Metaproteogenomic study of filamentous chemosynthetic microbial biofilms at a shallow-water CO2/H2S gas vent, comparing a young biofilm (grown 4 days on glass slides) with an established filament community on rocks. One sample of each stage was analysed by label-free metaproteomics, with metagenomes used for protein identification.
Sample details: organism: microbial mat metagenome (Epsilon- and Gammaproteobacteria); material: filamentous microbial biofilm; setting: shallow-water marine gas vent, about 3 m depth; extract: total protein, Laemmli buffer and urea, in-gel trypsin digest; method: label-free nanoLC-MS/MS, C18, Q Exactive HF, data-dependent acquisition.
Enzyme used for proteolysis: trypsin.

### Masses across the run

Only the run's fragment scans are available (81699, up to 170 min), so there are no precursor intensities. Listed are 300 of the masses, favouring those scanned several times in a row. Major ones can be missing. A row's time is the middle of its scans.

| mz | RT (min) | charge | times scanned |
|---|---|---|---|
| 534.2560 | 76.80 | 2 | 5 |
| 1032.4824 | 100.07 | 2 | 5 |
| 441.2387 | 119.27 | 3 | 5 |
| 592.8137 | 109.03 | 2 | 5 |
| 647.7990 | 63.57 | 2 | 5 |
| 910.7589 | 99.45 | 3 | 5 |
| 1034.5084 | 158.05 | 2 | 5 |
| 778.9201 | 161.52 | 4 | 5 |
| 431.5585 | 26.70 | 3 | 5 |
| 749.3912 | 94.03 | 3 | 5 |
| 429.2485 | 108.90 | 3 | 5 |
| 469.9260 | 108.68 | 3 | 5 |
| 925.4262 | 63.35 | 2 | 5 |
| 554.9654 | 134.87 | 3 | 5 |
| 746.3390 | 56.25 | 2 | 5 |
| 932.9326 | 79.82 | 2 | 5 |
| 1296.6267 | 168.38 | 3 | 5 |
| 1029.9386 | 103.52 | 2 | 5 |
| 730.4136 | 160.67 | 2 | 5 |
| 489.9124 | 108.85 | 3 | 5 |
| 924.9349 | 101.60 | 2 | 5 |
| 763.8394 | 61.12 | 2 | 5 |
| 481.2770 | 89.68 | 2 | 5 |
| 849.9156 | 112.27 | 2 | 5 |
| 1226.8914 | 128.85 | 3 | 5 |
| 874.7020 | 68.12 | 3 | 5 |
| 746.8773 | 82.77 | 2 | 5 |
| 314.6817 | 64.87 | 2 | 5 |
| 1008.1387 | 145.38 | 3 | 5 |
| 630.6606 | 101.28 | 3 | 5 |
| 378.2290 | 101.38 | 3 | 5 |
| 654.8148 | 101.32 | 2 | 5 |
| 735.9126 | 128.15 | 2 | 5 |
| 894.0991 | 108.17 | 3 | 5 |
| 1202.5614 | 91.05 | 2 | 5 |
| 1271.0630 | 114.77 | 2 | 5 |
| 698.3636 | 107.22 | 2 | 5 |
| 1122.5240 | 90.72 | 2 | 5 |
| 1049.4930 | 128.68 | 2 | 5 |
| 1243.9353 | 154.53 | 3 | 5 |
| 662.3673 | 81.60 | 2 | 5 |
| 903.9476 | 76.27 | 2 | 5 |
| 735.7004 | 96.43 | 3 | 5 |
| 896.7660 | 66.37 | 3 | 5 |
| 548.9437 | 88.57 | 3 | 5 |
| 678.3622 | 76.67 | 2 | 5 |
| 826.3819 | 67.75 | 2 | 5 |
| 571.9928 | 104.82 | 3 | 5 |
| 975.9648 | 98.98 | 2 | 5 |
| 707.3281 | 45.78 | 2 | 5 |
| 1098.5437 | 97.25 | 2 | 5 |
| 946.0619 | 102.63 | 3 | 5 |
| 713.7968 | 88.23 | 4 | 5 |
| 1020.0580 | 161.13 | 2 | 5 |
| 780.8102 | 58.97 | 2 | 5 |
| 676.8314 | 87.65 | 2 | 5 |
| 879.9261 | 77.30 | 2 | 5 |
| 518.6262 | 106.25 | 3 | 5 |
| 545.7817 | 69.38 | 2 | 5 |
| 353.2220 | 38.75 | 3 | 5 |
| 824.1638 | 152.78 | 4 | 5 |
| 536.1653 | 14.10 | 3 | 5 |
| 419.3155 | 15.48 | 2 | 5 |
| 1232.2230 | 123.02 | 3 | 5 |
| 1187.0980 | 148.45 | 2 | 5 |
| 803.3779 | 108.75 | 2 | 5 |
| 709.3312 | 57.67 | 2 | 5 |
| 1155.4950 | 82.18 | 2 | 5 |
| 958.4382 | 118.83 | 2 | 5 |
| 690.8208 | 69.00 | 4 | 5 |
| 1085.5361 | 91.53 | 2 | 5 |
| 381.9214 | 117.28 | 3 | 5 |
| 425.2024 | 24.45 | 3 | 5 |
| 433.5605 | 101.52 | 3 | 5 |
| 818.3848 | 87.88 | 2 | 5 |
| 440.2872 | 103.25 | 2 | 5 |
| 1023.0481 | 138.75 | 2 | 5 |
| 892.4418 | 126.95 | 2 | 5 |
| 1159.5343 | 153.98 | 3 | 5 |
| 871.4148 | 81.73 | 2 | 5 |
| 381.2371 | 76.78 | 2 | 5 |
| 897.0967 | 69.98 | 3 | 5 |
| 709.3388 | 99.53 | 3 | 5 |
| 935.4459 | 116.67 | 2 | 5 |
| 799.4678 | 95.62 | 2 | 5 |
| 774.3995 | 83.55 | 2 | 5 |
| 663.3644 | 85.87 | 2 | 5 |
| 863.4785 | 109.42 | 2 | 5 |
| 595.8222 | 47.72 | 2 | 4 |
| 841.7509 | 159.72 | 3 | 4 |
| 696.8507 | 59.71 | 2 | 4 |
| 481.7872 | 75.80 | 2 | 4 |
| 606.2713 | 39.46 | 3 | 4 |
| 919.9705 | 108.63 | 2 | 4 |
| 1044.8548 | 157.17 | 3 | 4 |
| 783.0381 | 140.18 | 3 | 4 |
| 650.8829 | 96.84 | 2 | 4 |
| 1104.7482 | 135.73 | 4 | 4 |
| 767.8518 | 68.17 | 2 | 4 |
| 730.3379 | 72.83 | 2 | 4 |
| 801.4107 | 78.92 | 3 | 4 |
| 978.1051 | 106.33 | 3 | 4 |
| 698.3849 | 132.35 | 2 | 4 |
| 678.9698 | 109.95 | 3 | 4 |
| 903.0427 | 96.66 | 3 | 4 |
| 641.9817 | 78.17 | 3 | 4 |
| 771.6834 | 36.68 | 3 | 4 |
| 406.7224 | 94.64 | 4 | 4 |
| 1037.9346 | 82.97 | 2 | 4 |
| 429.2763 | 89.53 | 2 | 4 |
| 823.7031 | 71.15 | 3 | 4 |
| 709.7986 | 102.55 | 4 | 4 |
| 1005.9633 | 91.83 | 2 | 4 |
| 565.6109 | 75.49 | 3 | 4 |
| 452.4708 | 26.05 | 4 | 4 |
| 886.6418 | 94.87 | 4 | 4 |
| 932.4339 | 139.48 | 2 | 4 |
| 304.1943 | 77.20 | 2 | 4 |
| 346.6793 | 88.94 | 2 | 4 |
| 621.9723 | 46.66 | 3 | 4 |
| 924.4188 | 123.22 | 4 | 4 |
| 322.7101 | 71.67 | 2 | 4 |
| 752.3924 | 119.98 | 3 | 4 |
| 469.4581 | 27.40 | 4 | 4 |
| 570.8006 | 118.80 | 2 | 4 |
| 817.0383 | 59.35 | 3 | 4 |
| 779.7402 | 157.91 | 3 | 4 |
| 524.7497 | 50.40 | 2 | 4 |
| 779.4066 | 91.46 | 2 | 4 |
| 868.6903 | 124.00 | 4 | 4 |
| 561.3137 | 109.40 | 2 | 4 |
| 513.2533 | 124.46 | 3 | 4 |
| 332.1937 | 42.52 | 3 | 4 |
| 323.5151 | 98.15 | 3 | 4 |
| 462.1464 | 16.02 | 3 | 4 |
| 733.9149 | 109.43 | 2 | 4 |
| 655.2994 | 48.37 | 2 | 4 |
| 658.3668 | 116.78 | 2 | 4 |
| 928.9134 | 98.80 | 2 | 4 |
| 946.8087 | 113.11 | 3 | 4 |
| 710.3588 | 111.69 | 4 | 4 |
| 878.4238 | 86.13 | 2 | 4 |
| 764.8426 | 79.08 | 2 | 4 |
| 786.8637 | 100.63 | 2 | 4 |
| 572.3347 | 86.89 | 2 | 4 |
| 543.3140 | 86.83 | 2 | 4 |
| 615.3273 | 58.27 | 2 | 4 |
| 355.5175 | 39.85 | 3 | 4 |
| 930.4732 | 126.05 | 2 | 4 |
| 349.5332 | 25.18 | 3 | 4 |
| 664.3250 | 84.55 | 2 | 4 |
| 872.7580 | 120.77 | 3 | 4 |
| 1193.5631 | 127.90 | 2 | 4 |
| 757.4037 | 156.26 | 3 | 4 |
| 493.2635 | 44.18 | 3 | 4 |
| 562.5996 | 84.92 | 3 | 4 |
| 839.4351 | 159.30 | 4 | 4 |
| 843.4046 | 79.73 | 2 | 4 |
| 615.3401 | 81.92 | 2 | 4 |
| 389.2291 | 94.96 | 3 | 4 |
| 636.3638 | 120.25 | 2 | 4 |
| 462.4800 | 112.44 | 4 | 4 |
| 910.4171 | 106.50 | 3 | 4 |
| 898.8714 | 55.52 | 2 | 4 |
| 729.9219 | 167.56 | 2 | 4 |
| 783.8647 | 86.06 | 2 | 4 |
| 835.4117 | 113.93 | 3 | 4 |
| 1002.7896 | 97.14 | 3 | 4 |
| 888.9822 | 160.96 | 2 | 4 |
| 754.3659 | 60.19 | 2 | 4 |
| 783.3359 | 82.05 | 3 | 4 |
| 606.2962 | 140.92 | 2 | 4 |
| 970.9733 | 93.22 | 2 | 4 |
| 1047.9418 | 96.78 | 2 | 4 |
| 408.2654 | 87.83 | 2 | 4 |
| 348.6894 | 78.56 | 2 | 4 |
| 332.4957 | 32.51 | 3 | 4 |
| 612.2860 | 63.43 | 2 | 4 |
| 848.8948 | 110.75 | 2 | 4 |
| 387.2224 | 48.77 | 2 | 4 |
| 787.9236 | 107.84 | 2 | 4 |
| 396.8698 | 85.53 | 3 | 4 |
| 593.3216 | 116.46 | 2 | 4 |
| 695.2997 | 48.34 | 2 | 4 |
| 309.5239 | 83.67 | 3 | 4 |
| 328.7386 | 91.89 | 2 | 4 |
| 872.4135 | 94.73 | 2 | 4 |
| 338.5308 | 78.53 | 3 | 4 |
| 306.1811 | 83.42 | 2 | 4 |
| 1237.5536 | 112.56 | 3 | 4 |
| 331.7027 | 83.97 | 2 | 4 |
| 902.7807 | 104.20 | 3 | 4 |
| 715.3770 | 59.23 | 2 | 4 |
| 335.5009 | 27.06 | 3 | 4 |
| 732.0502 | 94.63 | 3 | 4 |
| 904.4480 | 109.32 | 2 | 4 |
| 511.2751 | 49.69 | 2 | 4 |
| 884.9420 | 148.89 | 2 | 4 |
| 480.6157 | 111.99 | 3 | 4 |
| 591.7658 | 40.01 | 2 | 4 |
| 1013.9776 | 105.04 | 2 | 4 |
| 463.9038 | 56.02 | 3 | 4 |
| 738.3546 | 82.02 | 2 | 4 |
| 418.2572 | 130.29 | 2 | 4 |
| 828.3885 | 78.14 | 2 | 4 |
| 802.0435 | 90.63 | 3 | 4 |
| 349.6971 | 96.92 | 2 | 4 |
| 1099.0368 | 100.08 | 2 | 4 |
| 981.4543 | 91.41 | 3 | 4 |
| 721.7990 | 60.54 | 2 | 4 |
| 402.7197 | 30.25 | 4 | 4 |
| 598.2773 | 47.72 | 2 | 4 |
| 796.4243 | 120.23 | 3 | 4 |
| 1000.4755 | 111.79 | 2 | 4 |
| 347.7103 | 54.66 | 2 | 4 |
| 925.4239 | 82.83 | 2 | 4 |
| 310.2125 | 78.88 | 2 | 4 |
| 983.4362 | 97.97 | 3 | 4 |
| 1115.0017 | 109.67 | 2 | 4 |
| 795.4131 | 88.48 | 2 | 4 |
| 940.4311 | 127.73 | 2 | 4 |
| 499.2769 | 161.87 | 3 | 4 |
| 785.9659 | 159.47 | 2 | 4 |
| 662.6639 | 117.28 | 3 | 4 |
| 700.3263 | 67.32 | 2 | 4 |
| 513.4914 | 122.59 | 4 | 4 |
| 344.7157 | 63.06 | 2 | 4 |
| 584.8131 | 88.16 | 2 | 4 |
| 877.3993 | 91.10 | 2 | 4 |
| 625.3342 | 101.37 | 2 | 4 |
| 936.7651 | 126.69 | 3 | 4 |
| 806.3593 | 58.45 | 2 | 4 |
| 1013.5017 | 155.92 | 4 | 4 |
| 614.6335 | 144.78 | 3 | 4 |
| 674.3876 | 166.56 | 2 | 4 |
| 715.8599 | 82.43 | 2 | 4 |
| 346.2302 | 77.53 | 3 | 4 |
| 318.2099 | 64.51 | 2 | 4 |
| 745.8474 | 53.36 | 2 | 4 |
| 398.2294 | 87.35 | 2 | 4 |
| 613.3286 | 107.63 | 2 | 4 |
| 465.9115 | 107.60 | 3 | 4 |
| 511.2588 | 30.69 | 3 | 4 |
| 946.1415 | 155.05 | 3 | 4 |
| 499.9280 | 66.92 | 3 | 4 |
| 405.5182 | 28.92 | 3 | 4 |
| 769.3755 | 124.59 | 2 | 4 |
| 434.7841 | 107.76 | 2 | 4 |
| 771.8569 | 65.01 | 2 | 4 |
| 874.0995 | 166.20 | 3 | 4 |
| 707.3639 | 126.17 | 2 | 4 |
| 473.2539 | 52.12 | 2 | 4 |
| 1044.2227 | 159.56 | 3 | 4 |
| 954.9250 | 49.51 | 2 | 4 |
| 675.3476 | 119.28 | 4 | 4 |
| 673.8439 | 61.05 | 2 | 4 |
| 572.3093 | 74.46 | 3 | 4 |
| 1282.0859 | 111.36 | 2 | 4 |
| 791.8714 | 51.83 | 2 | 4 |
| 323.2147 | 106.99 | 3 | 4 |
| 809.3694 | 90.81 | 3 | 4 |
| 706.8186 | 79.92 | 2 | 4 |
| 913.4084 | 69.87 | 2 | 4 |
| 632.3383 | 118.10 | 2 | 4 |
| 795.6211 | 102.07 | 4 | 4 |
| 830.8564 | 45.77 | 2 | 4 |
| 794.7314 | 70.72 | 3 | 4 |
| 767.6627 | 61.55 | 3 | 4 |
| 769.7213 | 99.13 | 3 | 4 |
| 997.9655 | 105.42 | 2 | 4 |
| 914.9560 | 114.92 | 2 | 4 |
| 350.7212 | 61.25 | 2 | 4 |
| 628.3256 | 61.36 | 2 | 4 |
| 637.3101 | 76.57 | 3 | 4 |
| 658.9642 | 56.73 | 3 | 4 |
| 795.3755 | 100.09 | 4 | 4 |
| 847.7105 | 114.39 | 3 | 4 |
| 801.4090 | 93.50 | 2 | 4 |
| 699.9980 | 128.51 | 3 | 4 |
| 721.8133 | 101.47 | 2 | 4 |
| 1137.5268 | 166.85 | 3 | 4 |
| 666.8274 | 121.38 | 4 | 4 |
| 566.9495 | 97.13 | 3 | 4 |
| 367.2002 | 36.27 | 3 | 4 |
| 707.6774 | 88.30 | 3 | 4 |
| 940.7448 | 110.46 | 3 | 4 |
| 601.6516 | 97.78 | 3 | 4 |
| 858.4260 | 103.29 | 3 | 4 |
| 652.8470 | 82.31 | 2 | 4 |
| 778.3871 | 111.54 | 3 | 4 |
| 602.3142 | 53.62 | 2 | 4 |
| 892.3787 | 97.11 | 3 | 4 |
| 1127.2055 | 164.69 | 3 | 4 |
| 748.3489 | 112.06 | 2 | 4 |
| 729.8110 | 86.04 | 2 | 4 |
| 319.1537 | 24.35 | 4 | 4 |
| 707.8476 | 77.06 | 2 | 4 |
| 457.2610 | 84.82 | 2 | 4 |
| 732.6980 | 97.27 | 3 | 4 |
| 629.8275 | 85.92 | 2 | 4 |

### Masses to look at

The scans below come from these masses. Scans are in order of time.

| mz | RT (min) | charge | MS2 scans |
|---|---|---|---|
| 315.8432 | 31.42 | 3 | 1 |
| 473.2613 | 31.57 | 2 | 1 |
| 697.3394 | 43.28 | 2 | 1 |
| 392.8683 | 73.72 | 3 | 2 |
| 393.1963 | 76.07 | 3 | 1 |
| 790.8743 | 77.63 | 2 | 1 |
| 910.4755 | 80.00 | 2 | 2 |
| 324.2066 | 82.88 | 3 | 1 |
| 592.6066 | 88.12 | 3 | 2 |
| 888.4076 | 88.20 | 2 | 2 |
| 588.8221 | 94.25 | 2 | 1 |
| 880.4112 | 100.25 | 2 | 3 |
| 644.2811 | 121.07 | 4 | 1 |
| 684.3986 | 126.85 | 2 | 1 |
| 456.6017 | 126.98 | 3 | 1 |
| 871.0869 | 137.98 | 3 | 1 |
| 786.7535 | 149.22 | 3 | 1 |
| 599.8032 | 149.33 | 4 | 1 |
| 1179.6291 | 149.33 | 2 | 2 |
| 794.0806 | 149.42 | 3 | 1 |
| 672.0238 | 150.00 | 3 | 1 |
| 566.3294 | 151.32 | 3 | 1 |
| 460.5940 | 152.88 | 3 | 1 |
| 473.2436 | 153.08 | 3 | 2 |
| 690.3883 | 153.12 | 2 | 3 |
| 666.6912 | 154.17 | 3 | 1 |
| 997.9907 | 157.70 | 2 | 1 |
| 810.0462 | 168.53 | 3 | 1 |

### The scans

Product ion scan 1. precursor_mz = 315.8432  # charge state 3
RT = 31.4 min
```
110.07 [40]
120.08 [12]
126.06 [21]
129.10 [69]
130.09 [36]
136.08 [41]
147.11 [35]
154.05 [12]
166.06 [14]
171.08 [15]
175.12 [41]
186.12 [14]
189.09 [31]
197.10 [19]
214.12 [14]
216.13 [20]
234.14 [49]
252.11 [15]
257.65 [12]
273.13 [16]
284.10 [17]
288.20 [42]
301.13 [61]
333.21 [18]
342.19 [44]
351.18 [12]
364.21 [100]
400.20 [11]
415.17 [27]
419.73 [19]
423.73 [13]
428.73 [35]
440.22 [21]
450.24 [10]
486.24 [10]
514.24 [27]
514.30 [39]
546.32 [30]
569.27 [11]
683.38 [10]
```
Likeliest peptide: VYHNVVSK
Conf.: secure, 99%
Assignments:
110.07  H immonium
129.10  y1-H2O
130.09  y1-NH3
136.08  Y immonium
147.11  y1
216.13  y2-H2O
234.14  y2
333.21  y3
342.19  y6++
351.18  internal-HNV
400.20  b3
415.17  internal-YHN
423.73  y7++
450.24  internal-HNVV
486.24  a4
514.24  b4
546.32  y5
683.38  y6

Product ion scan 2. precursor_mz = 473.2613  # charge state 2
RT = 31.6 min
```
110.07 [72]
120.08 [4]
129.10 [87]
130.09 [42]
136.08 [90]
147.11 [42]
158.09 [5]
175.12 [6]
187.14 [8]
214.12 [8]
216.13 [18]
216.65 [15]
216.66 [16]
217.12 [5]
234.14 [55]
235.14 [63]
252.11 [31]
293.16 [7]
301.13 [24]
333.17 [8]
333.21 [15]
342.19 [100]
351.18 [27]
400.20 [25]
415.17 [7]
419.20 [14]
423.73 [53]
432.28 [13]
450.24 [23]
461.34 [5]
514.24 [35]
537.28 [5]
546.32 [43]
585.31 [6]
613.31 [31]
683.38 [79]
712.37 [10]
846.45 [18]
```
The same neutral mass as scan 1, at another charge and at about the same time. Recurring here: that scan's b4, y1, y2, y3, y5, y6, y6++ and y7++.
Likeliest peptide: VYHNVVSK
Conf.: secure, 99%
Assignments:
110.07  H immonium
129.10  y1-H2O
130.09  y1-NH3
136.08  Y immonium
147.11  y1
214.12  internal-NV
216.13  y2-H2O
217.12  y2-NH3
234.14  y2
235.14  a2
252.11  internal-HN
301.13  internal-YH
333.21  y3
342.19  y6++
351.18  internal-HNV
400.20  b3
415.17  internal-YHN
423.73  y7++
432.28  y4
450.24  internal-HNVV
514.24  b4
546.32  y5
585.31  a5
613.31  b5
683.38  y6
712.37  b6
846.45  y7

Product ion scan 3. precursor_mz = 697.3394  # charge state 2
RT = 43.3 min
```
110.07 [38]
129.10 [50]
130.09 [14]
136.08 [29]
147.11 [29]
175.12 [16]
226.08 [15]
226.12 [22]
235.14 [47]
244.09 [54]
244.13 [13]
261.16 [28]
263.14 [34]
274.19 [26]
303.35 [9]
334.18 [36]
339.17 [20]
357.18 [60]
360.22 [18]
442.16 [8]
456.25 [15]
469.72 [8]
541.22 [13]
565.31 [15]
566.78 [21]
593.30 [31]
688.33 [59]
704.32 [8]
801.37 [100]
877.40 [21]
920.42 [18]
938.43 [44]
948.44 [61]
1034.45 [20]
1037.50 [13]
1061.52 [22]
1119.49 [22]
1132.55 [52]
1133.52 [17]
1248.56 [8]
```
Likeliest peptide: ENLVHPNDDVNK
Conf.: secure, 99%
Assignments:
110.07  H immonium
129.10  y1-H2O
130.09  y1-NH3
147.11  y1
226.08  b2-H2O
244.09  b2
244.13  y2-NH3
261.16  y2
339.17  b3-H2O
357.18  b3
360.22  y3
442.16  internal-PNDD
456.25  b4
469.72  y8++
541.22  internal-PNDDV
565.31  a5
593.30  b5
688.33  precursor-H2O++
704.32  y6
801.37  y7
920.42  y8-H2O
938.43  y8
1034.45  b9
1037.50  y9
1133.52  b10

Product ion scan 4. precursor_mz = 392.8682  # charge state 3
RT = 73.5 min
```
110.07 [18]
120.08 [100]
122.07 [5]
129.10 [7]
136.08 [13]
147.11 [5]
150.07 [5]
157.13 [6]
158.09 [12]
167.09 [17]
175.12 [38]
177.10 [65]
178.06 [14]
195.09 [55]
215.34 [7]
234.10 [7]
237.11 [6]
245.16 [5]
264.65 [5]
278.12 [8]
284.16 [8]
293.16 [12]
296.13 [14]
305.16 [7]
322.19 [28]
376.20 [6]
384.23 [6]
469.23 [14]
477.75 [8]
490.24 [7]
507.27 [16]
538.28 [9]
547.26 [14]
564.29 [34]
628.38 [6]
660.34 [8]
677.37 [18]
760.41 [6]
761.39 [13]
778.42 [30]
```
Likeliest peptide: GFGHTLGNAFR
Conf.: secure, 99%
Assignments:
110.07  H immonium
120.08  F immonium
158.09  y1-NH3
167.09  internal-GH-CO
175.12  y1
177.10  a2
195.09  internal-GH
278.12  internal-GHT-H2O
296.13  internal-GHT
305.16  y2-NH3
322.19  y2
376.20  y3-NH3
477.75  y9-H2O++
490.24  y4-NH3
507.27  y4
547.26  y5-NH3
564.29  y5
660.34  y6-NH3
677.37  y6
760.41  y7-H2O
761.39  y7-NH3
778.42  y7

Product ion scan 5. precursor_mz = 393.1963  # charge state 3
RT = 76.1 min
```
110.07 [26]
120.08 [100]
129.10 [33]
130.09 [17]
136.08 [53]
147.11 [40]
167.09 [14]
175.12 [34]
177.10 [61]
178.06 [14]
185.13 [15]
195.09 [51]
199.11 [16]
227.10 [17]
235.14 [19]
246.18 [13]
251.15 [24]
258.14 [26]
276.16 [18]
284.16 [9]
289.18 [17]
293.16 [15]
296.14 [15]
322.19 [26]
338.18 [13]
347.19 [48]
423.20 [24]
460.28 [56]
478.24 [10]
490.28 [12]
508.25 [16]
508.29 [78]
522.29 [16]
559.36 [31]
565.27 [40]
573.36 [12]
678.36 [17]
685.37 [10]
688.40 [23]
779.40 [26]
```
Relative to scan 4, this peptide measures about 0.98 Da heavier. Recurring here: scan 4's y1 and y2. Moved by the same mass: scan 4's y4 to 508.25, y5 to 565.27, y6 to 678.36, y7 to 779.40.
Likeliest peptide: GFGHTLGN(deam)AFR
Conf.: probable, 95%
Assignments:
110.07  H immonium
120.08  F immonium
175.12  y1
177.10  a2
296.14  internal-GHT
322.19  y2
478.24  y9-H2O++
508.25  y4
565.27  y5
678.36  y6
779.40  y7

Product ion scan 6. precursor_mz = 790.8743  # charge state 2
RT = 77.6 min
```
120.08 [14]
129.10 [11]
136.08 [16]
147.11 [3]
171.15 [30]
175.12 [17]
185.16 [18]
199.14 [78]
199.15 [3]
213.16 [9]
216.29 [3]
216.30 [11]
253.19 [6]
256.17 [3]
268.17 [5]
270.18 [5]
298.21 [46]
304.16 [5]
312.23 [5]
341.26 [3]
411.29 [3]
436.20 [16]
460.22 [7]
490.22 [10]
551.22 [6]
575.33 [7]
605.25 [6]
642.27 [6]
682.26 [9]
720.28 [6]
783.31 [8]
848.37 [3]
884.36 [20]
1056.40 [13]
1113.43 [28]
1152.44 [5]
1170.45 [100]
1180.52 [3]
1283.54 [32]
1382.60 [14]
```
Likeliest peptide: VVVLGGGDTTMDC(cam)TR
Conf.: secure, 99%
Assignments:
171.15  a2
175.12  y1
185.16  internal-VL-CO
199.14  b2
213.16  internal-VL
270.18  internal-VLG
298.21  b3
312.23  internal-VVL
411.29  b4
436.20  y3
551.22  y4
642.27  y12++
682.26  y5
783.31  y6
884.36  y7
1056.40  y9
1113.43  y10
1152.44  y11-H2O
1170.45  y11
1283.54  y12
1382.60  y13

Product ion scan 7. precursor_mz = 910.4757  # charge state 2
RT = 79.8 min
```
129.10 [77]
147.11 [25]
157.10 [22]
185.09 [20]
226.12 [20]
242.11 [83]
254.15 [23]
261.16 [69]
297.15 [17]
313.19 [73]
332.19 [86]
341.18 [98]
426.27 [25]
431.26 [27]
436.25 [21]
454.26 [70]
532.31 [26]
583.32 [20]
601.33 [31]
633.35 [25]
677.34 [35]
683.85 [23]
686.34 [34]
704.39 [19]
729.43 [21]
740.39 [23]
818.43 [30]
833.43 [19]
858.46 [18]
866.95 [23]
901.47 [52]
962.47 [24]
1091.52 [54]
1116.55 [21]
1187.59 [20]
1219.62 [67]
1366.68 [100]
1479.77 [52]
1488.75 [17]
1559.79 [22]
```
Likeliest peptide: SPGVIFKEEEATTVANK
Conf.: secure, 99%
Assignments:
129.10  y1-H2O
147.11  y1
157.10  a2
185.09  b2
242.11  b3
254.15  internal-PGV
261.16  y2
313.19  a4
332.19  y3
341.18  b4
426.27  a5
431.26  y4
436.25  b5-H2O
454.26  b5
532.31  y5
583.32  b6-H2O
601.33  b6
633.35  y6
683.85  y12++
686.34  b13-H2O++
704.39  y7
729.43  b7
740.39  y13++
818.43  y15++
833.43  y8
858.46  b8
866.95  y16++
901.47  precursor-H2O++
962.47  y9
1091.52  y10
1116.55  b10
1187.59  b11
1219.62  y11
1366.68  y12
1479.77  y13
1488.75  b14
1559.79  b15

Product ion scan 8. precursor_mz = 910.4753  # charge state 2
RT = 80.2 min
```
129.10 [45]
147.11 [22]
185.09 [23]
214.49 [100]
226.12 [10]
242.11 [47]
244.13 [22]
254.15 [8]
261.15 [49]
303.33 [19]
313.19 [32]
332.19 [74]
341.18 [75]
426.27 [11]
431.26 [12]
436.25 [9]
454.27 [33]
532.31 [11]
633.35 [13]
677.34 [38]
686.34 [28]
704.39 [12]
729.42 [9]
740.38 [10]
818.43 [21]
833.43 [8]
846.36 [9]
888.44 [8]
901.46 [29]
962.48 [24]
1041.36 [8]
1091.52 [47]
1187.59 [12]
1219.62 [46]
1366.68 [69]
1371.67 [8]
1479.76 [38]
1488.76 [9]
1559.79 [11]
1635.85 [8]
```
Same precursor as scan 7 and at about the same time. Shared peaks include that scan's y8, y9, y10, y11, y12, y13, y13++ and y15++.
Likeliest peptide: SPGVIFKEEEATTVANK
Conf.: secure, 99%
Assignments:
129.10  y1-H2O
147.11  y1
185.09  b2
242.11  b3
244.13  y2-NH3
254.15  internal-PGV
261.15  y2
313.19  a4
332.19  y3
341.18  b4
426.27  a5
431.26  y4
436.25  b5-H2O
454.27  b5
532.31  y5
633.35  y6
686.34  b13-H2O++
704.39  y7
729.42  b7
740.38  y13++
818.43  y15++
833.43  y8
901.46  precursor-H2O++
962.48  y9
1091.52  y10
1187.59  b11
1219.62  y11
1366.68  y12
1371.67  b13-H2O
1479.76  y13
1488.76  b14
1559.79  b15
1635.85  y15

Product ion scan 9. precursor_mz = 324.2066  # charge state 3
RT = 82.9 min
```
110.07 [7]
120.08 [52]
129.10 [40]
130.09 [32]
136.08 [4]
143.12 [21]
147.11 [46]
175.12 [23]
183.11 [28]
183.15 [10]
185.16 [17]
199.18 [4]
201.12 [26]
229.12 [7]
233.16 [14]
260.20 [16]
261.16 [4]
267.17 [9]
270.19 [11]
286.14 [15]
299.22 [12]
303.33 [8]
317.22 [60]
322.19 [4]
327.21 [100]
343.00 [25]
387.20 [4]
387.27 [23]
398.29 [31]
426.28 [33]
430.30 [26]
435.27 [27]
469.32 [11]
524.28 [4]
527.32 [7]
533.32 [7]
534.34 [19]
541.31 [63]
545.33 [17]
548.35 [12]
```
Likeliest peptide: RLGVDLGLK
Conf.: secure, 99%
Assignments:
129.10  y1-H2O
130.09  y1-NH3
147.11  y1
201.12  internal-DL-CO
229.12  internal-DL
260.20  y2
270.19  b2
286.14  internal-DLG
299.22  a3
317.22  y3
327.21  b3
398.29  a4
426.28  b4
430.30  y4
524.28  b5-NH3
527.32  y5-H2O
541.31  b5
545.33  y5

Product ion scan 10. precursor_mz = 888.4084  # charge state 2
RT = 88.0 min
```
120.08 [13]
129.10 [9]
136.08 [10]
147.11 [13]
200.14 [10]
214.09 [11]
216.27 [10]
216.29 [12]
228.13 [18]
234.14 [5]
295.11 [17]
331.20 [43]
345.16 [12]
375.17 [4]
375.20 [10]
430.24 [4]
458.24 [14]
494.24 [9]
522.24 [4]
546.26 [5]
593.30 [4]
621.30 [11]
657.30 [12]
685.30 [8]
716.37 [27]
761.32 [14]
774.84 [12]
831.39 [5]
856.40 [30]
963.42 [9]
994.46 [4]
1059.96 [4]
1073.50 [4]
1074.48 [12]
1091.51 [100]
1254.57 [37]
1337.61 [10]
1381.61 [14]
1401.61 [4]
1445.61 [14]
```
Likeliest peptide: GGIFM(ox)YPYDNRDPSK
Conf.: secure, 99%
Assignments:
120.08  F immonium
129.10  y1-H2O
136.08  Y immonium
147.11  y1
200.14  a3
228.13  b3
234.14  y2
295.11  internal-FM(ox)
331.20  y3
375.20  b4
458.24  b5-CH4SO
494.24  a5
522.24  b5
546.26  y9++
621.30  b6-CH4SO
657.30  a6
685.30  b6
716.37  y6
761.32  internal-PYDNRD
774.84  y12++
831.39  y7
856.40  precursor-CH4SO++
994.46  y8
1073.50  y9-H2O
1074.48  y9-NH3
1091.51  y9
1254.57  y10
1337.61  y11-CH4SO
1381.61  b12-CH4SO
1401.61  y11
1445.61  b12

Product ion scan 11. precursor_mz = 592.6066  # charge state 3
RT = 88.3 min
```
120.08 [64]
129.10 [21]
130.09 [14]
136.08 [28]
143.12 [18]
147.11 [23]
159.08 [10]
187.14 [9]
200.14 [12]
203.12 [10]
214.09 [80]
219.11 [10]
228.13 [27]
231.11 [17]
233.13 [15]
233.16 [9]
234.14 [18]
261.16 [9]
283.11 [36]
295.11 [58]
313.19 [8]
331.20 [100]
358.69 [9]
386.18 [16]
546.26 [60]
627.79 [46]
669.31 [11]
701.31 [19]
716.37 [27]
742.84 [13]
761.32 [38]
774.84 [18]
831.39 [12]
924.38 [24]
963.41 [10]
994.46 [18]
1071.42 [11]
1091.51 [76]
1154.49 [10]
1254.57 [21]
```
The same neutral mass as scan 10, in a different charge state and at about the same time. Shared peaks include that scan's y3, y6, y7, y8, y9, y9++, y10 and y12++.
Likeliest peptide: GGIFM(ox)YPYDNRDPSK
Conf.: secure, 99%
Assignments:
120.08  F immonium
129.10  y1-H2O
130.09  y1-NH3
136.08  Y immonium
147.11  y1
200.14  a3
228.13  b3
233.16  internal-IF-CO
234.14  y2
261.16  internal-IF
295.11  internal-FM(ox)
313.19  y3-H2O
331.20  y3
358.69  y6++
386.18  internal-DNR
546.26  y9++
627.79  y10++
669.31  y11-CH4SO++
701.31  y11++
716.37  y6
742.84  y12-CH4SO++
761.32  internal-PYDNRD
774.84  y12++
831.39  y7
994.46  y8
1091.51  y9
1254.57  y10

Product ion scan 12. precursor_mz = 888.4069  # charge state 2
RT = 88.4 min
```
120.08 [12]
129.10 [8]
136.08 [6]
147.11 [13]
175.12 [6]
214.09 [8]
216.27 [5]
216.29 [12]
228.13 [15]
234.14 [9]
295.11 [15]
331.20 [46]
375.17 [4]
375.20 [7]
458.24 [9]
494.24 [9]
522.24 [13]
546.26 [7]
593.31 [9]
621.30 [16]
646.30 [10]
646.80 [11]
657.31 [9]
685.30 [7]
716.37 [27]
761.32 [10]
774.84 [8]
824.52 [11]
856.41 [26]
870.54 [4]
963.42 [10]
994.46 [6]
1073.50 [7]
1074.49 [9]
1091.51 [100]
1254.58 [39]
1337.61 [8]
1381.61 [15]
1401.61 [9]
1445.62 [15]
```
Same neutral mass as scan 11, in a different charge state and at about the same time. Recurring here: scan 11's y2, y3, y6, y8, y9, y9++, y10 and y12++.
Likeliest peptide: GGIFM(ox)YPYDNRDPSK
Conf.: secure, 99%
Assignments:
120.08  F immonium
129.10  y1-H2O
136.08  Y immonium
147.11  y1
228.13  b3
234.14  y2
295.11  internal-FM(ox)
331.20  y3
375.20  b4
458.24  b5-CH4SO
494.24  a5
522.24  b5
546.26  y9++
621.30  b6-CH4SO
657.31  a6
685.30  b6
716.37  y6
761.32  internal-PYDNRD
774.84  y12++
856.41  precursor-CH4SO++
994.46  y8
1073.50  y9-H2O
1074.49  y9-NH3
1091.51  y9
1254.58  y10
1337.61  y11-CH4SO
1381.61  b12-CH4SO
1401.61  y11
1445.62  b12

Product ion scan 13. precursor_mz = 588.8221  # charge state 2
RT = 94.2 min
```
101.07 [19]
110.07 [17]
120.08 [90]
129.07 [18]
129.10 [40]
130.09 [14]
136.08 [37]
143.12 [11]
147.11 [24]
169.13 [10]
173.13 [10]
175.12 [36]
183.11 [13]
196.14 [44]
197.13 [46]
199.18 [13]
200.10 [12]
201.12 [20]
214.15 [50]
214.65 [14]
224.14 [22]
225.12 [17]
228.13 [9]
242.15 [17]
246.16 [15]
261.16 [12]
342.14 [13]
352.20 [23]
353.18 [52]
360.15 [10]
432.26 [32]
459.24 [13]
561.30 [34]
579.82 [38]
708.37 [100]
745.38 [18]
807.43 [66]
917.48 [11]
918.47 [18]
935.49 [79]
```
Likeliest peptide: QIQVFESVAR
Conf.: secure, 99%
Assignments:
101.07  a1
120.08  F immonium
175.12  y1
214.15  a2
224.14  b2-H2O
225.12  b2-NH3
228.13  internal-QV
242.15  b2
246.16  y2
352.20  b3-H2O
353.18  b3-NH3
432.26  y4
459.24  y8-H2O++
561.30  y5
579.82  precursor-H2O++
708.37  y6
745.38  b6
807.43  y7
917.48  y8-H2O
918.47  y8-NH3
935.49  y8

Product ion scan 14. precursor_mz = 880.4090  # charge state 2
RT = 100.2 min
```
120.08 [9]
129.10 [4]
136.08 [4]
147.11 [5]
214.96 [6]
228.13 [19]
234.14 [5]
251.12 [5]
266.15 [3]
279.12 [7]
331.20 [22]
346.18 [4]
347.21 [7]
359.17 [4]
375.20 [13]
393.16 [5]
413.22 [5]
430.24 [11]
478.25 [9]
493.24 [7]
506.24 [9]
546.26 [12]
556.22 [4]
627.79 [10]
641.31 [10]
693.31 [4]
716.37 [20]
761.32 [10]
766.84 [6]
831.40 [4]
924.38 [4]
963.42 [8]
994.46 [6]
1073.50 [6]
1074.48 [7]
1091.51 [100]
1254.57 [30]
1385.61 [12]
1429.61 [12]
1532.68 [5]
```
Relative to scan 11, this peptide measures about 15.99 Da lighter. The peaks in common include that scan's y3, y6, y7, y8, y9, y9++, y10 and y10++. Moved by the same mass, divided by the ion's charge: scan 11's y11++ to 693.31, y12++ to 766.84.
Likeliest peptide: GGIFMYPYDNRDPSK
Conf.: secure, 99%
Assignments:
120.08  F immonium
129.10  y1-H2O
136.08  Y immonium
147.11  y1
228.13  b3
234.14  y2
251.12  internal-FM-CO
279.12  internal-FM
331.20  y3
347.21  a4
375.20  b4
478.25  a5
506.24  b5
546.26  y9++
627.79  y10++
693.31  y11++
716.37  y6
761.32  internal-PYDNRD
766.84  y12++
831.40  y7
994.46  y8
1073.50  y9-H2O
1074.48  y9-NH3
1091.51  y9
1254.57  y10
1385.61  y11
1429.61  b12
1532.68  y12

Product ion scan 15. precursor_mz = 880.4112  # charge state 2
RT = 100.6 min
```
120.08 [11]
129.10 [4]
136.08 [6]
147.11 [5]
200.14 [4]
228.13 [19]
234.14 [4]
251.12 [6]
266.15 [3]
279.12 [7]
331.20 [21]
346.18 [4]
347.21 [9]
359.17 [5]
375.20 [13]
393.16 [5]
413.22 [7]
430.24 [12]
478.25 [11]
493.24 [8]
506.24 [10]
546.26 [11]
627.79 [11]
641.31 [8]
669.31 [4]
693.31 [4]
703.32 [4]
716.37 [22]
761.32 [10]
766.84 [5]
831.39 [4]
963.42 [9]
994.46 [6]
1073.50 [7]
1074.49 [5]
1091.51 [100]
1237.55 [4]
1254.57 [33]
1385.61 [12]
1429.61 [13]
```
The same precursor as scan 14 and at about the same time. Shared peaks include scan 14's y8, y9, y9++, y10, y10++, y11, y11++ and y12++.
Likeliest peptide: GGIFMYPYDNRDPSK
Conf.: secure, 99%
Assignments:
120.08  F immonium
129.10  y1-H2O
136.08  Y immonium
147.11  y1
200.14  a3
228.13  b3
234.14  y2
251.12  internal-FM-CO
279.12  internal-FM
331.20  y3
347.21  a4
375.20  b4
478.25  a5
506.24  b5
546.26  y9++
627.79  y10++
641.31  a6
669.31  b6
693.31  y11++
716.37  y6
761.32  internal-PYDNRD
766.84  y12++
831.39  y7
994.46  y8
1073.50  y9-H2O
1074.49  y9-NH3
1091.51  y9
1237.55  y10-NH3
1254.57  y10
1385.61  y11
1429.61  b12

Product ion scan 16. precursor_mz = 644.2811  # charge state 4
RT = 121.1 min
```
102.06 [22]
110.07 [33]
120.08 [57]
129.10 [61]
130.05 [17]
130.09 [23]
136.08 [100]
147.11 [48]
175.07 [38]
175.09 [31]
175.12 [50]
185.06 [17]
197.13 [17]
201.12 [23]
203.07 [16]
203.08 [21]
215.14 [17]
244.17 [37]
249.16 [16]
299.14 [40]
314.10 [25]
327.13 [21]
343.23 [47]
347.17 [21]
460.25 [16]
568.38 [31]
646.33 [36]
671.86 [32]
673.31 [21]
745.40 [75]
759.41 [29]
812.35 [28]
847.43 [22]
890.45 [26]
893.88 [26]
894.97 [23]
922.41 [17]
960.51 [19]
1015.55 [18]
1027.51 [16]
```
Likeliest peptide: DSEVDNKYYDC(cam)SAHMLWIGDR
Conf.: secure, 99%
Assignments:
102.06  E immonium
110.07  H immonium
136.08  Y immonium
175.07  a2
175.12  y1
185.06  b2-H2O
203.07  b2
299.14  internal-YY-CO
314.10  b3-H2O
327.13  internal-YY
347.17  y3
460.25  y4
646.33  y5
673.31  y11++
759.41  y6
812.35  y13++
890.45  y7
893.88  y14++
1027.51  y8

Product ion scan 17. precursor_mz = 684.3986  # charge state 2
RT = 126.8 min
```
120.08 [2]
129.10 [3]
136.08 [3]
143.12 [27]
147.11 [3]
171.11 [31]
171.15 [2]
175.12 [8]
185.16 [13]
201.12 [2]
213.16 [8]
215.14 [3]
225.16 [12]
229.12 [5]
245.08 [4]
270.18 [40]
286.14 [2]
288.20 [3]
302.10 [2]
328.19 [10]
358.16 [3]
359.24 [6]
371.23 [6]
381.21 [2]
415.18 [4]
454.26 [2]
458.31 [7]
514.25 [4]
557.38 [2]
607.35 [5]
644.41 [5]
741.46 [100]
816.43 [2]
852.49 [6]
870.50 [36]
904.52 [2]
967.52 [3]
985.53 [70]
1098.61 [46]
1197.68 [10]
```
Likeliest peptide: GIVLDEPSVVAIR
Conf.: secure, 99%
Assignments:
143.12  a2
171.11  b2
175.12  y1
185.16  internal-IV-CO
201.12  internal-LD-CO
213.16  internal-IV
229.12  internal-LD
245.08  internal-DE
270.18  b3
288.20  y2
328.19  internal-VLD
358.16  internal-LDE
359.24  y3
371.23  y7++
454.26  internal-PSVVA
458.31  y4
557.38  y5
644.41  y6
741.46  y7
852.49  y8-H2O
870.50  y8
967.52  y9-H2O
985.53  y9
1098.61  y10
1197.68  y11

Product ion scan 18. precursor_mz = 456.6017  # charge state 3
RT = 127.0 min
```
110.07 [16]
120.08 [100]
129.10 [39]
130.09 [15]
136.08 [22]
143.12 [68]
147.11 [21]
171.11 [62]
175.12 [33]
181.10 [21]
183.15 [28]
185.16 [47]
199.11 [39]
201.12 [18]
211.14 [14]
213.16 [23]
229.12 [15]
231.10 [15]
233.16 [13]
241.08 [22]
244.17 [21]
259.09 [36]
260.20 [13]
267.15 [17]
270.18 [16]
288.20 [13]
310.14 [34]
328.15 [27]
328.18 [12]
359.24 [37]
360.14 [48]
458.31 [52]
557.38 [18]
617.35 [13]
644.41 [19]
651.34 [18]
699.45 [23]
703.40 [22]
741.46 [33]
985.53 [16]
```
Same neutral mass as scan 17, in a different charge state and at about the same time. The peaks in common include scan 17's y1, y2, y3, y4, y5, y6, y7 and y9.
Likeliest peptide: GIVLDEPSVVAIR
Conf.: secure, 99%
Assignments:
143.12  a2
171.11  b2
175.12  y1
270.18  b3
288.20  y2
328.18  internal-VLD
359.24  y3
458.31  y4
557.38  y5
644.41  y6
741.46  y7
985.53  y9

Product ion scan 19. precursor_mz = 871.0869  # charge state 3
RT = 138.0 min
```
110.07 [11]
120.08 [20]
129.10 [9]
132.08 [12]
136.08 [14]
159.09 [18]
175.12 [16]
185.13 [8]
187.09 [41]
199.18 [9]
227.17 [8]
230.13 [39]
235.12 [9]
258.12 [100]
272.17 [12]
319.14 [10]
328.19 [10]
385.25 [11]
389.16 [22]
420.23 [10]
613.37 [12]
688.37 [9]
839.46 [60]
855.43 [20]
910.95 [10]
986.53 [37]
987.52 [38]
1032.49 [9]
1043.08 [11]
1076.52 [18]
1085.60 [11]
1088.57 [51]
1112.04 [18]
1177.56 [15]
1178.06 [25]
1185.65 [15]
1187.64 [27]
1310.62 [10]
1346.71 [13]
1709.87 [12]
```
Likeliest peptide: AWMAAQDQPHENFVFPEEVLPR
Conf.: secure, 99%
Assignments:
110.07  H immonium
120.08  F immonium
159.09  W immonium
175.12  y1
230.13  a2
235.12  internal-PH
258.12  b2
272.17  y2
385.25  y3
389.16  b3
420.23  y7++
613.37  y5
839.46  y7
855.43  y14++
910.95  y15-NH3++
986.53  y8
987.52  y8 iso1
1032.49  y17-NH3++
1076.52  y18++
1085.60  y9
1112.04  y19++
1177.56  y20++
1178.06  y20++ iso1
1346.71  y11
1709.87  y14

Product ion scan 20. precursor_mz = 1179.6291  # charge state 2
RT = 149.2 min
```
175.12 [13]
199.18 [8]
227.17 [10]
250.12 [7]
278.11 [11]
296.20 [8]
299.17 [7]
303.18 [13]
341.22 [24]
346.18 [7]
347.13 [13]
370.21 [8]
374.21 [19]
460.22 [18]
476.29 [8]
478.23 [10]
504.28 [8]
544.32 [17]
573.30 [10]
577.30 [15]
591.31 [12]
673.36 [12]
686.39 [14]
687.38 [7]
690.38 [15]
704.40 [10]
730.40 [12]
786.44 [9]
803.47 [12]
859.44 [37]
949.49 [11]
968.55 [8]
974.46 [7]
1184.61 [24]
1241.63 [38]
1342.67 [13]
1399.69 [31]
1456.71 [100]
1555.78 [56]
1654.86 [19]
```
Likeliest peptide: LINYSLVVGGTGPLDEWGIAGAR
Conf.: secure, 99%
Assignments:
175.12  y1
199.18  a2
227.17  b2
250.12  internal-NY-CO
278.11  internal-NY
299.17  internal-GIAG
303.18  y3
341.22  b3
374.21  y4
476.29  a4
478.23  internal-INYS
504.28  b4
544.32  y6
573.30  b5-H2O
591.31  b5
686.39  b6-H2O
704.40  b6
730.40  y7
786.44  b7-NH3
803.47  b7
859.44  y8
974.46  y9
1184.61  y11
1241.63  y12
1342.67  y13
1399.69  y14
1456.71  y15
1555.78  y16
1654.86  y17

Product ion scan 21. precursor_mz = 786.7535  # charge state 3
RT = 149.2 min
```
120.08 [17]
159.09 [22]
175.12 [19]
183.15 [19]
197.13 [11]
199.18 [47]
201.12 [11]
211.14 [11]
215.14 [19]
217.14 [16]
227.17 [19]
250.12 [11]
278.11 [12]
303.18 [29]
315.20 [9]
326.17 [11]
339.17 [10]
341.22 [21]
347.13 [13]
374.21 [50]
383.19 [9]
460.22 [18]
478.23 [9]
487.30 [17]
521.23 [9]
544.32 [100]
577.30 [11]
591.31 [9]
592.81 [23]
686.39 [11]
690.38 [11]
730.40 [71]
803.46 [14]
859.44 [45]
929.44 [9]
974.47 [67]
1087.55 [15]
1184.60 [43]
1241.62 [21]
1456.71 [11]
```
The same neutral mass as scan 20, at another charge and at about the same time. Recurring here: scan 20's y4, y6, y7, y8, y9, y11, y12 and y15.
Likeliest peptide: LINYSLVVGGTGPLDEWGIAGAR
Conf.: secure, 99%
Assignments:
159.09  W immonium
175.12  y1
183.15  internal-PL-CO
199.18  a2
201.12  internal-SL
211.14  internal-PL
227.17  b2
250.12  internal-NY-CO
278.11  internal-NY
303.18  y3
326.17  internal-PLD
341.22  b3
374.21  y4
383.19  internal-GPLD
478.23  internal-INYS
487.30  y5
544.32  y6
591.31  b5
592.81  y11++
686.39  b6-H2O
730.40  y7
803.46  b7
859.44  y8
974.47  y9
1087.55  y10
1184.60  y11
1241.62  y12
1456.71  y15

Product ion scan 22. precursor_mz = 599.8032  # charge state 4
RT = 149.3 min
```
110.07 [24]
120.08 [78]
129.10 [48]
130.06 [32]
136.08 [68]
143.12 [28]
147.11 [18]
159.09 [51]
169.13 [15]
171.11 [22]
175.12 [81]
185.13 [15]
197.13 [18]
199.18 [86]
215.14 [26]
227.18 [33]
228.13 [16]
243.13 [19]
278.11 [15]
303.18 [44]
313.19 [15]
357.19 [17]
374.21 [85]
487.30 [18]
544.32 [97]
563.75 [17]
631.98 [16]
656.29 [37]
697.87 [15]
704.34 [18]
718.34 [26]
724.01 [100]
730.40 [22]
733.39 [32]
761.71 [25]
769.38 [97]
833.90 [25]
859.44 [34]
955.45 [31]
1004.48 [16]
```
Likeliest peptide: LINYSLVVGGTGPLDEWGIAGAR plus a calcium ion in place of two protons (+37.947 Da), site not determined
Conf.: uncertain, 40%
Assignments:
136.08  Y immonium
143.12  internal-GI-CO
159.09  W immonium
171.11  internal-GI
175.12  y1
185.13  internal-IA
199.18  a2
227.18  b2
228.13  internal-IN
278.11  internal-NY
303.18  y3
313.19  internal-VVGG
357.19  y4-NH3
374.21  y4
487.30  y5
544.32  y6
730.40  y7
859.44  y8

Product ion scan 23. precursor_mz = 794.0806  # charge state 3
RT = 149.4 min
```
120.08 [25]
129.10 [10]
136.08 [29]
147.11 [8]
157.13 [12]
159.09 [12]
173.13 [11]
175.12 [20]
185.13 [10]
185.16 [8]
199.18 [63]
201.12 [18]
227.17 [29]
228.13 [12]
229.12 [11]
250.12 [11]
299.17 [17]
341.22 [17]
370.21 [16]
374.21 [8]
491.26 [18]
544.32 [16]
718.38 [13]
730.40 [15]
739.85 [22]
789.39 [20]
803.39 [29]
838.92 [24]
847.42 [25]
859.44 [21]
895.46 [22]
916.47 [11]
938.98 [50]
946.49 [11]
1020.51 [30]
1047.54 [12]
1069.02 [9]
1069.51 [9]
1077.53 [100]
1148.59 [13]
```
Against scan 20, this peptide measures about 21.98 Da heavier. Shared peaks include scan 20's b2, b3, y1, y4, y6, y7 and y8.
Likeliest peptide: LINYSLVVGGTGPLDEWGIAGAR + a sodium ion in place of a proton (+21.982 Da) (site open)
Conf.: probable, 90%
Assignments:
136.08  Y immonium
157.13  internal-IA-CO
159.09  W immonium
173.13  internal-SL-CO
175.12  y1
185.13  internal-IA
199.18  a2
201.12  internal-SL
227.17  b2
228.13  internal-IN
299.17  internal-GIAG
341.22  b3
374.21  y4
544.32  y6
730.40  y7
739.85  y15++
789.39  y16++
838.92  y17++
859.44  y8
895.46  y18++
938.98  y19++
1020.51  y20++
1069.02  y21-NH3++
1077.53  y21++

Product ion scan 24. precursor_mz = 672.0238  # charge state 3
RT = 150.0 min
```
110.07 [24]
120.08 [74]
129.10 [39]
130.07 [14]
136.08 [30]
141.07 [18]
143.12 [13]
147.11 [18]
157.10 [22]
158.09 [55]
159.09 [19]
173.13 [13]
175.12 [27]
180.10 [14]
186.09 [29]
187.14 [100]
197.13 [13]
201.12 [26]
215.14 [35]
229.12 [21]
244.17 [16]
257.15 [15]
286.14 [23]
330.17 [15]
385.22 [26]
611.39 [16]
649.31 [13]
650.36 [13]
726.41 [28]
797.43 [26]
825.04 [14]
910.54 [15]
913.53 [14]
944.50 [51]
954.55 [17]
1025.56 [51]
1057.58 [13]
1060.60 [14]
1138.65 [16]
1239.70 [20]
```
Likeliest peptide: NATDILM(ox)TIDAIDLLHTK
Conf.: secure, 99%
Assignments:
110.07  H immonium
129.10  y1-H2O
147.11  y1
158.09  a2
186.09  b2
330.17  internal-TDI
385.22  y3
611.39  y5
726.41  y6
910.54  y8
1025.56  y9
1138.65  y10
1239.70  y11

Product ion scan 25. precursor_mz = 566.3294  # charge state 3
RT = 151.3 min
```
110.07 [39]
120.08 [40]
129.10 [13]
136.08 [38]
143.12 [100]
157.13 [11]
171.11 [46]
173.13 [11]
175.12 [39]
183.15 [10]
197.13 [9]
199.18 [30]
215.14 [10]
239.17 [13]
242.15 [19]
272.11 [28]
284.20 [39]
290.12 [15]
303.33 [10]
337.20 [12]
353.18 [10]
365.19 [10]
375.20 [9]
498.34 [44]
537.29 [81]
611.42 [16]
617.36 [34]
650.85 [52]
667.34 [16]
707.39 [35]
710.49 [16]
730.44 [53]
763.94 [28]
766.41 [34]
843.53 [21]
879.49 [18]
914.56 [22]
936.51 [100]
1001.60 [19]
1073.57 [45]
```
Likeliest peptide: GILLGAVHGIVESLYR
Conf.: secure, 99%
Assignments:
110.07  H immonium
136.08  Y immonium
143.12  a2
171.11  b2
175.12  y1
242.15  internal-LGA
284.20  b3
365.19  internal-GAVH
537.29  y9++
650.85  y12++
667.34  y5
707.39  y13++
763.94  y14++
766.41  y6
879.49  y7
936.51  y8
1073.57  y9

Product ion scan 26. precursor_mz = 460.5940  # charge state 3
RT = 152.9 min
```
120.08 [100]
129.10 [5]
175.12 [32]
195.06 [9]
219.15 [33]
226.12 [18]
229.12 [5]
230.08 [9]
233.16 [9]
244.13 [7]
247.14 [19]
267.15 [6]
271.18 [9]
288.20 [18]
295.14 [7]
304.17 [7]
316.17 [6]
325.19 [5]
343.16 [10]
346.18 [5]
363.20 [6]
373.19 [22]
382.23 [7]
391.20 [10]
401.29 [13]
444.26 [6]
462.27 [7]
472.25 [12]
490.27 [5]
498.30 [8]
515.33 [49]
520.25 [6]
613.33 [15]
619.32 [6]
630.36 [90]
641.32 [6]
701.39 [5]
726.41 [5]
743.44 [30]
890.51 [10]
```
Likeliest peptide: FVGSVFIDNLLR
Conf.: secure, 99%
Assignments:
120.08  F immonium
175.12  y1
219.15  a2
226.12  internal-VGS-H2O
229.12  internal-ID
230.08  internal-DN
244.13  internal-VGS
247.14  b2
271.18  y2-NH3
288.20  y2
304.17  b3
343.16  internal-IDN
363.20  a4
373.19  b4-H2O
391.20  b4
401.29  y3
462.27  a5
472.25  b5-H2O
490.27  b5
498.30  y4-NH3
515.33  y4
613.33  y5-NH3
619.32  b6-H2O
630.36  y5
726.41  y6-NH3
743.44  y6
890.51  y7

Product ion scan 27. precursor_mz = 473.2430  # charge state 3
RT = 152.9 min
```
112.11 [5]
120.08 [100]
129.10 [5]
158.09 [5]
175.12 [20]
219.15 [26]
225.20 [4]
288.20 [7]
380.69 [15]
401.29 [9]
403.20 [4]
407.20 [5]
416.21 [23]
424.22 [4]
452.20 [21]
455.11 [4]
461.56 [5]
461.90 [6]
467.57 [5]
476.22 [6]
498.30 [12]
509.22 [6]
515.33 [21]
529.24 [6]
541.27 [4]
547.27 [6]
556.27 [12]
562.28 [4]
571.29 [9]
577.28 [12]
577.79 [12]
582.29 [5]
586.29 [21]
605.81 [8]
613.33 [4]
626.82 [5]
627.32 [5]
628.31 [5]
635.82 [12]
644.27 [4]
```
Relative to scan 26, this peptide measures about 37.95 Da heavier. The peaks in common include scan 26's y1, y2, y3 and y4.
Likeliest peptide: FVGSVFIDNLLR + a calcium ion in place of two protons (+37.947 Da) (site open)
Conf.: probable, 90%
Assignments:
120.08  F immonium
158.09  y1-NH3
175.12  y1
219.15  a2
288.20  y2
401.29  y3
424.22  y11+++
467.57  precursor-NH3+++
498.30  y4-NH3
515.33  y4
577.28  y10-H2O++
577.79  y10-H2O++ iso1
586.29  y10++
626.82  y11-H2O++
627.32  y11-NH3++
635.82  y11++

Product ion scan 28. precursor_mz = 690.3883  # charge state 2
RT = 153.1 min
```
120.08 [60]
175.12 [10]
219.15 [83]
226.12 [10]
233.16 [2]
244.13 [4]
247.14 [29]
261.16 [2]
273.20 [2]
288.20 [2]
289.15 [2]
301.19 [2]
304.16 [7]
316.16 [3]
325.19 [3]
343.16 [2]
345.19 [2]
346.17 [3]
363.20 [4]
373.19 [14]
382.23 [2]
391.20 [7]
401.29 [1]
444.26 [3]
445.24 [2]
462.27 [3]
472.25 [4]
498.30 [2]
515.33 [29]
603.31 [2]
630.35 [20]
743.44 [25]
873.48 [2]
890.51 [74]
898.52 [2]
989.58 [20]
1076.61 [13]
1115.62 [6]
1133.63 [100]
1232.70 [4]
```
The same neutral mass as scan 26, at another charge and at about the same time. The peaks in common include that scan's b4, y1, y2, y3, y4, y5, y6 and y7.
Likeliest peptide: FVGSVFIDNLLR
Conf.: secure, 99%
Assignments:
120.08  F immonium
175.12  y1
219.15  a2
226.12  internal-VGS-H2O
233.16  internal-FI-CO
244.13  internal-VGS
247.14  b2
261.16  internal-FI
288.20  y2
304.16  b3
343.16  internal-IDN
363.20  a4
373.19  b4-H2O
391.20  b4
401.29  y3
472.25  b5-H2O
498.30  y4-NH3
515.33  y4
630.35  y5
743.44  y6
873.48  y7-NH3
890.51  y7
989.58  y8
1076.61  y9
1115.62  y10-H2O
1133.63  y10
1232.70  y11

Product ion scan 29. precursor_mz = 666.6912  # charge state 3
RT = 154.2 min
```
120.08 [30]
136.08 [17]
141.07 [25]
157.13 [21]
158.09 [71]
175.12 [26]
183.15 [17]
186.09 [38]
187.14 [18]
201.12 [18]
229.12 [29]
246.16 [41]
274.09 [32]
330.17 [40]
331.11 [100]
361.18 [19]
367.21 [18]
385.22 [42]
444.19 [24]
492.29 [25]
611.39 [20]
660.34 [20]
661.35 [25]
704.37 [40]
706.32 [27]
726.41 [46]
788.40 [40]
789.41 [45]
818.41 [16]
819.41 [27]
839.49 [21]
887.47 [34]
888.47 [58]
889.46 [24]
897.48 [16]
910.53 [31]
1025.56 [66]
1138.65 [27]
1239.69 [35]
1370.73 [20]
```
Relative to scan 24, the neutral mass is about 16.00 Da lighter. The peaks in common include that scan's b2, y3, y5, y6, y8, y9, y10 and y11.
Likeliest peptide: NATDILMTIDAIDLLHTK
Conf.: secure, 99%
Assignments:
158.09  a2
186.09  b2
330.17  internal-TDI
367.21  y3-H2O
385.22  y3
611.39  y5
726.41  y6
839.49  y7
910.53  y8
1025.56  y9
1138.65  y10
1239.69  y11
1370.73  y12

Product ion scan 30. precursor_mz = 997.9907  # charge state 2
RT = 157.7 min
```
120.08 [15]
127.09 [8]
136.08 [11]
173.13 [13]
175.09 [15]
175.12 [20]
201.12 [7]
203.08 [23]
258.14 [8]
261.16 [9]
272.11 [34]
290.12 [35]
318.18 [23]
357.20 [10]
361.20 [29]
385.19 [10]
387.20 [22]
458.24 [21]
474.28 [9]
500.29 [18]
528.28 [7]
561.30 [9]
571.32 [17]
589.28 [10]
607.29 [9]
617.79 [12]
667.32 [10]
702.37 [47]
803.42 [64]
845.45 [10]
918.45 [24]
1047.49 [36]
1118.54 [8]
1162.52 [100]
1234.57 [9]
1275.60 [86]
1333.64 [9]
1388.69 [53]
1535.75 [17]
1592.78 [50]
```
Likeliest peptide: AMSIGFLIDEDTPMIWR
Conf.: secure, 99%
Assignments:
120.08  F immonium
173.13  internal-SI-CO
175.09  a2
175.12  y1
201.12  internal-SI
203.08  b2
258.14  internal-SIG
261.16  internal-FL
272.11  b3-H2O
290.12  b3
318.18  internal-IGF
361.20  y2
385.19  b4-H2O
474.28  y3
589.28  b6-H2O
607.29  b6
702.37  y5
803.42  y6
918.45  y7
1047.49  y8
1162.52  y9
1275.60  y10
1388.69  y11
1535.75  y12
1592.78  y13

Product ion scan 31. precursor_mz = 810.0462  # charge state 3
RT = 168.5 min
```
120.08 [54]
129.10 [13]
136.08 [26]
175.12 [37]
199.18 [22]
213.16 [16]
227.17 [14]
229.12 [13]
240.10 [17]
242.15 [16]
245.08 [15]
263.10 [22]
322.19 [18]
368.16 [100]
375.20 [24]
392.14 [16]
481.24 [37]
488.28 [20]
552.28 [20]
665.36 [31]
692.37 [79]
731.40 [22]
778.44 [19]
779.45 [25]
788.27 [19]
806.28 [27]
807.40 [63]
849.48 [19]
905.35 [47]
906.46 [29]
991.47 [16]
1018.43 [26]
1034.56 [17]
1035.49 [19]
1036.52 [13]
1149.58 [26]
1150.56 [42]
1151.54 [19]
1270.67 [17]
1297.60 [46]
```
Likeliest peptide: EAM(ox)EEEAVLIFDEVDGFLAER
Conf.: secure, 99%
Assignments:
120.08  F immonium
175.12  y1
199.18  internal-LI-CO
213.16  internal-VL
227.17  internal-LI
229.12  internal-EV
245.08  internal-DE
263.10  internal-FD
375.20  y3
392.14  internal-FDE
488.28  y4
692.37  y6
788.27  b7-H2O
806.28  b7
807.40  y7
905.35  b8
906.46  y8
1018.43  b9
1297.60  y11

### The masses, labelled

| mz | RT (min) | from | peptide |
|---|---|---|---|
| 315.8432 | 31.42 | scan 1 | VYHNVVSK |
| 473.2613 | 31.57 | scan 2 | VYHNVVSK |
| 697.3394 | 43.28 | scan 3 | ENLVHPNDDVNK |
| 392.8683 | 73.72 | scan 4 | GFGHTLGNAFR |
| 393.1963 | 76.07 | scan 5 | GFGHTLGN(deam)AFR |
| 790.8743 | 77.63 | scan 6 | VVVLGGGDTTMDC(cam)TR |
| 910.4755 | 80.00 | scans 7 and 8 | SPGVIFKEEEATTVANK |
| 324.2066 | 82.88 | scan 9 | RLGVDLGLK |
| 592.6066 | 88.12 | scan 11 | GGIFM(ox)YPYDNRDPSK |
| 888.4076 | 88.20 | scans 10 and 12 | GGIFM(ox)YPYDNRDPSK |
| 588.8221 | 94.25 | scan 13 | QIQVFESVAR |
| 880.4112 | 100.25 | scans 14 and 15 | GGIFMYPYDNRDPSK |
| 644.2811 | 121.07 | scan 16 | DSEVDNKYYDC(cam)SAHMLWIGDR |
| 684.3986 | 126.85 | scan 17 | GIVLDEPSVVAIR |
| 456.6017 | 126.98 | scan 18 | GIVLDEPSVVAIR |
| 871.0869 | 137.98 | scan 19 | AWMAAQDQPHENFVFPEEVLPR |
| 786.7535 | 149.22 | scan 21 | LINYSLVVGGTGPLDEWGIAGAR |
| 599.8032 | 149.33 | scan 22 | LINYSLVVGGTGPLDEWGIAGAR and a calcium ion in place of two protons (+37.947 Da), position not fixed by the fragments (only a guess) |
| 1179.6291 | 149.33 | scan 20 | LINYSLVVGGTGPLDEWGIAGAR |
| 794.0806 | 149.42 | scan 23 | LINYSLVVGGTGPLDEWGIAGAR with a sodium ion in place of a proton (+21.982 Da) (unlocalised) |
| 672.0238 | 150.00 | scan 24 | NATDILM(ox)TIDAIDLLHTK |
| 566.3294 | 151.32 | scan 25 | GILLGAVHGIVESLYR |
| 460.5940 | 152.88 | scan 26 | FVGSVFIDNLLR |
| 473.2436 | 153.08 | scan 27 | FVGSVFIDNLLR plus a calcium ion in place of two protons (+37.947 Da), site not determined |
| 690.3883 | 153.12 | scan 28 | FVGSVFIDNLLR |
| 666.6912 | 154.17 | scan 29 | NATDILMTIDAIDLLHTK |
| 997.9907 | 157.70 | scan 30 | AMSIGFLIDEDTPMIWR |
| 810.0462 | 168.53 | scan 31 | EAM(ox)EEEAVLIFDEVDGFLAER |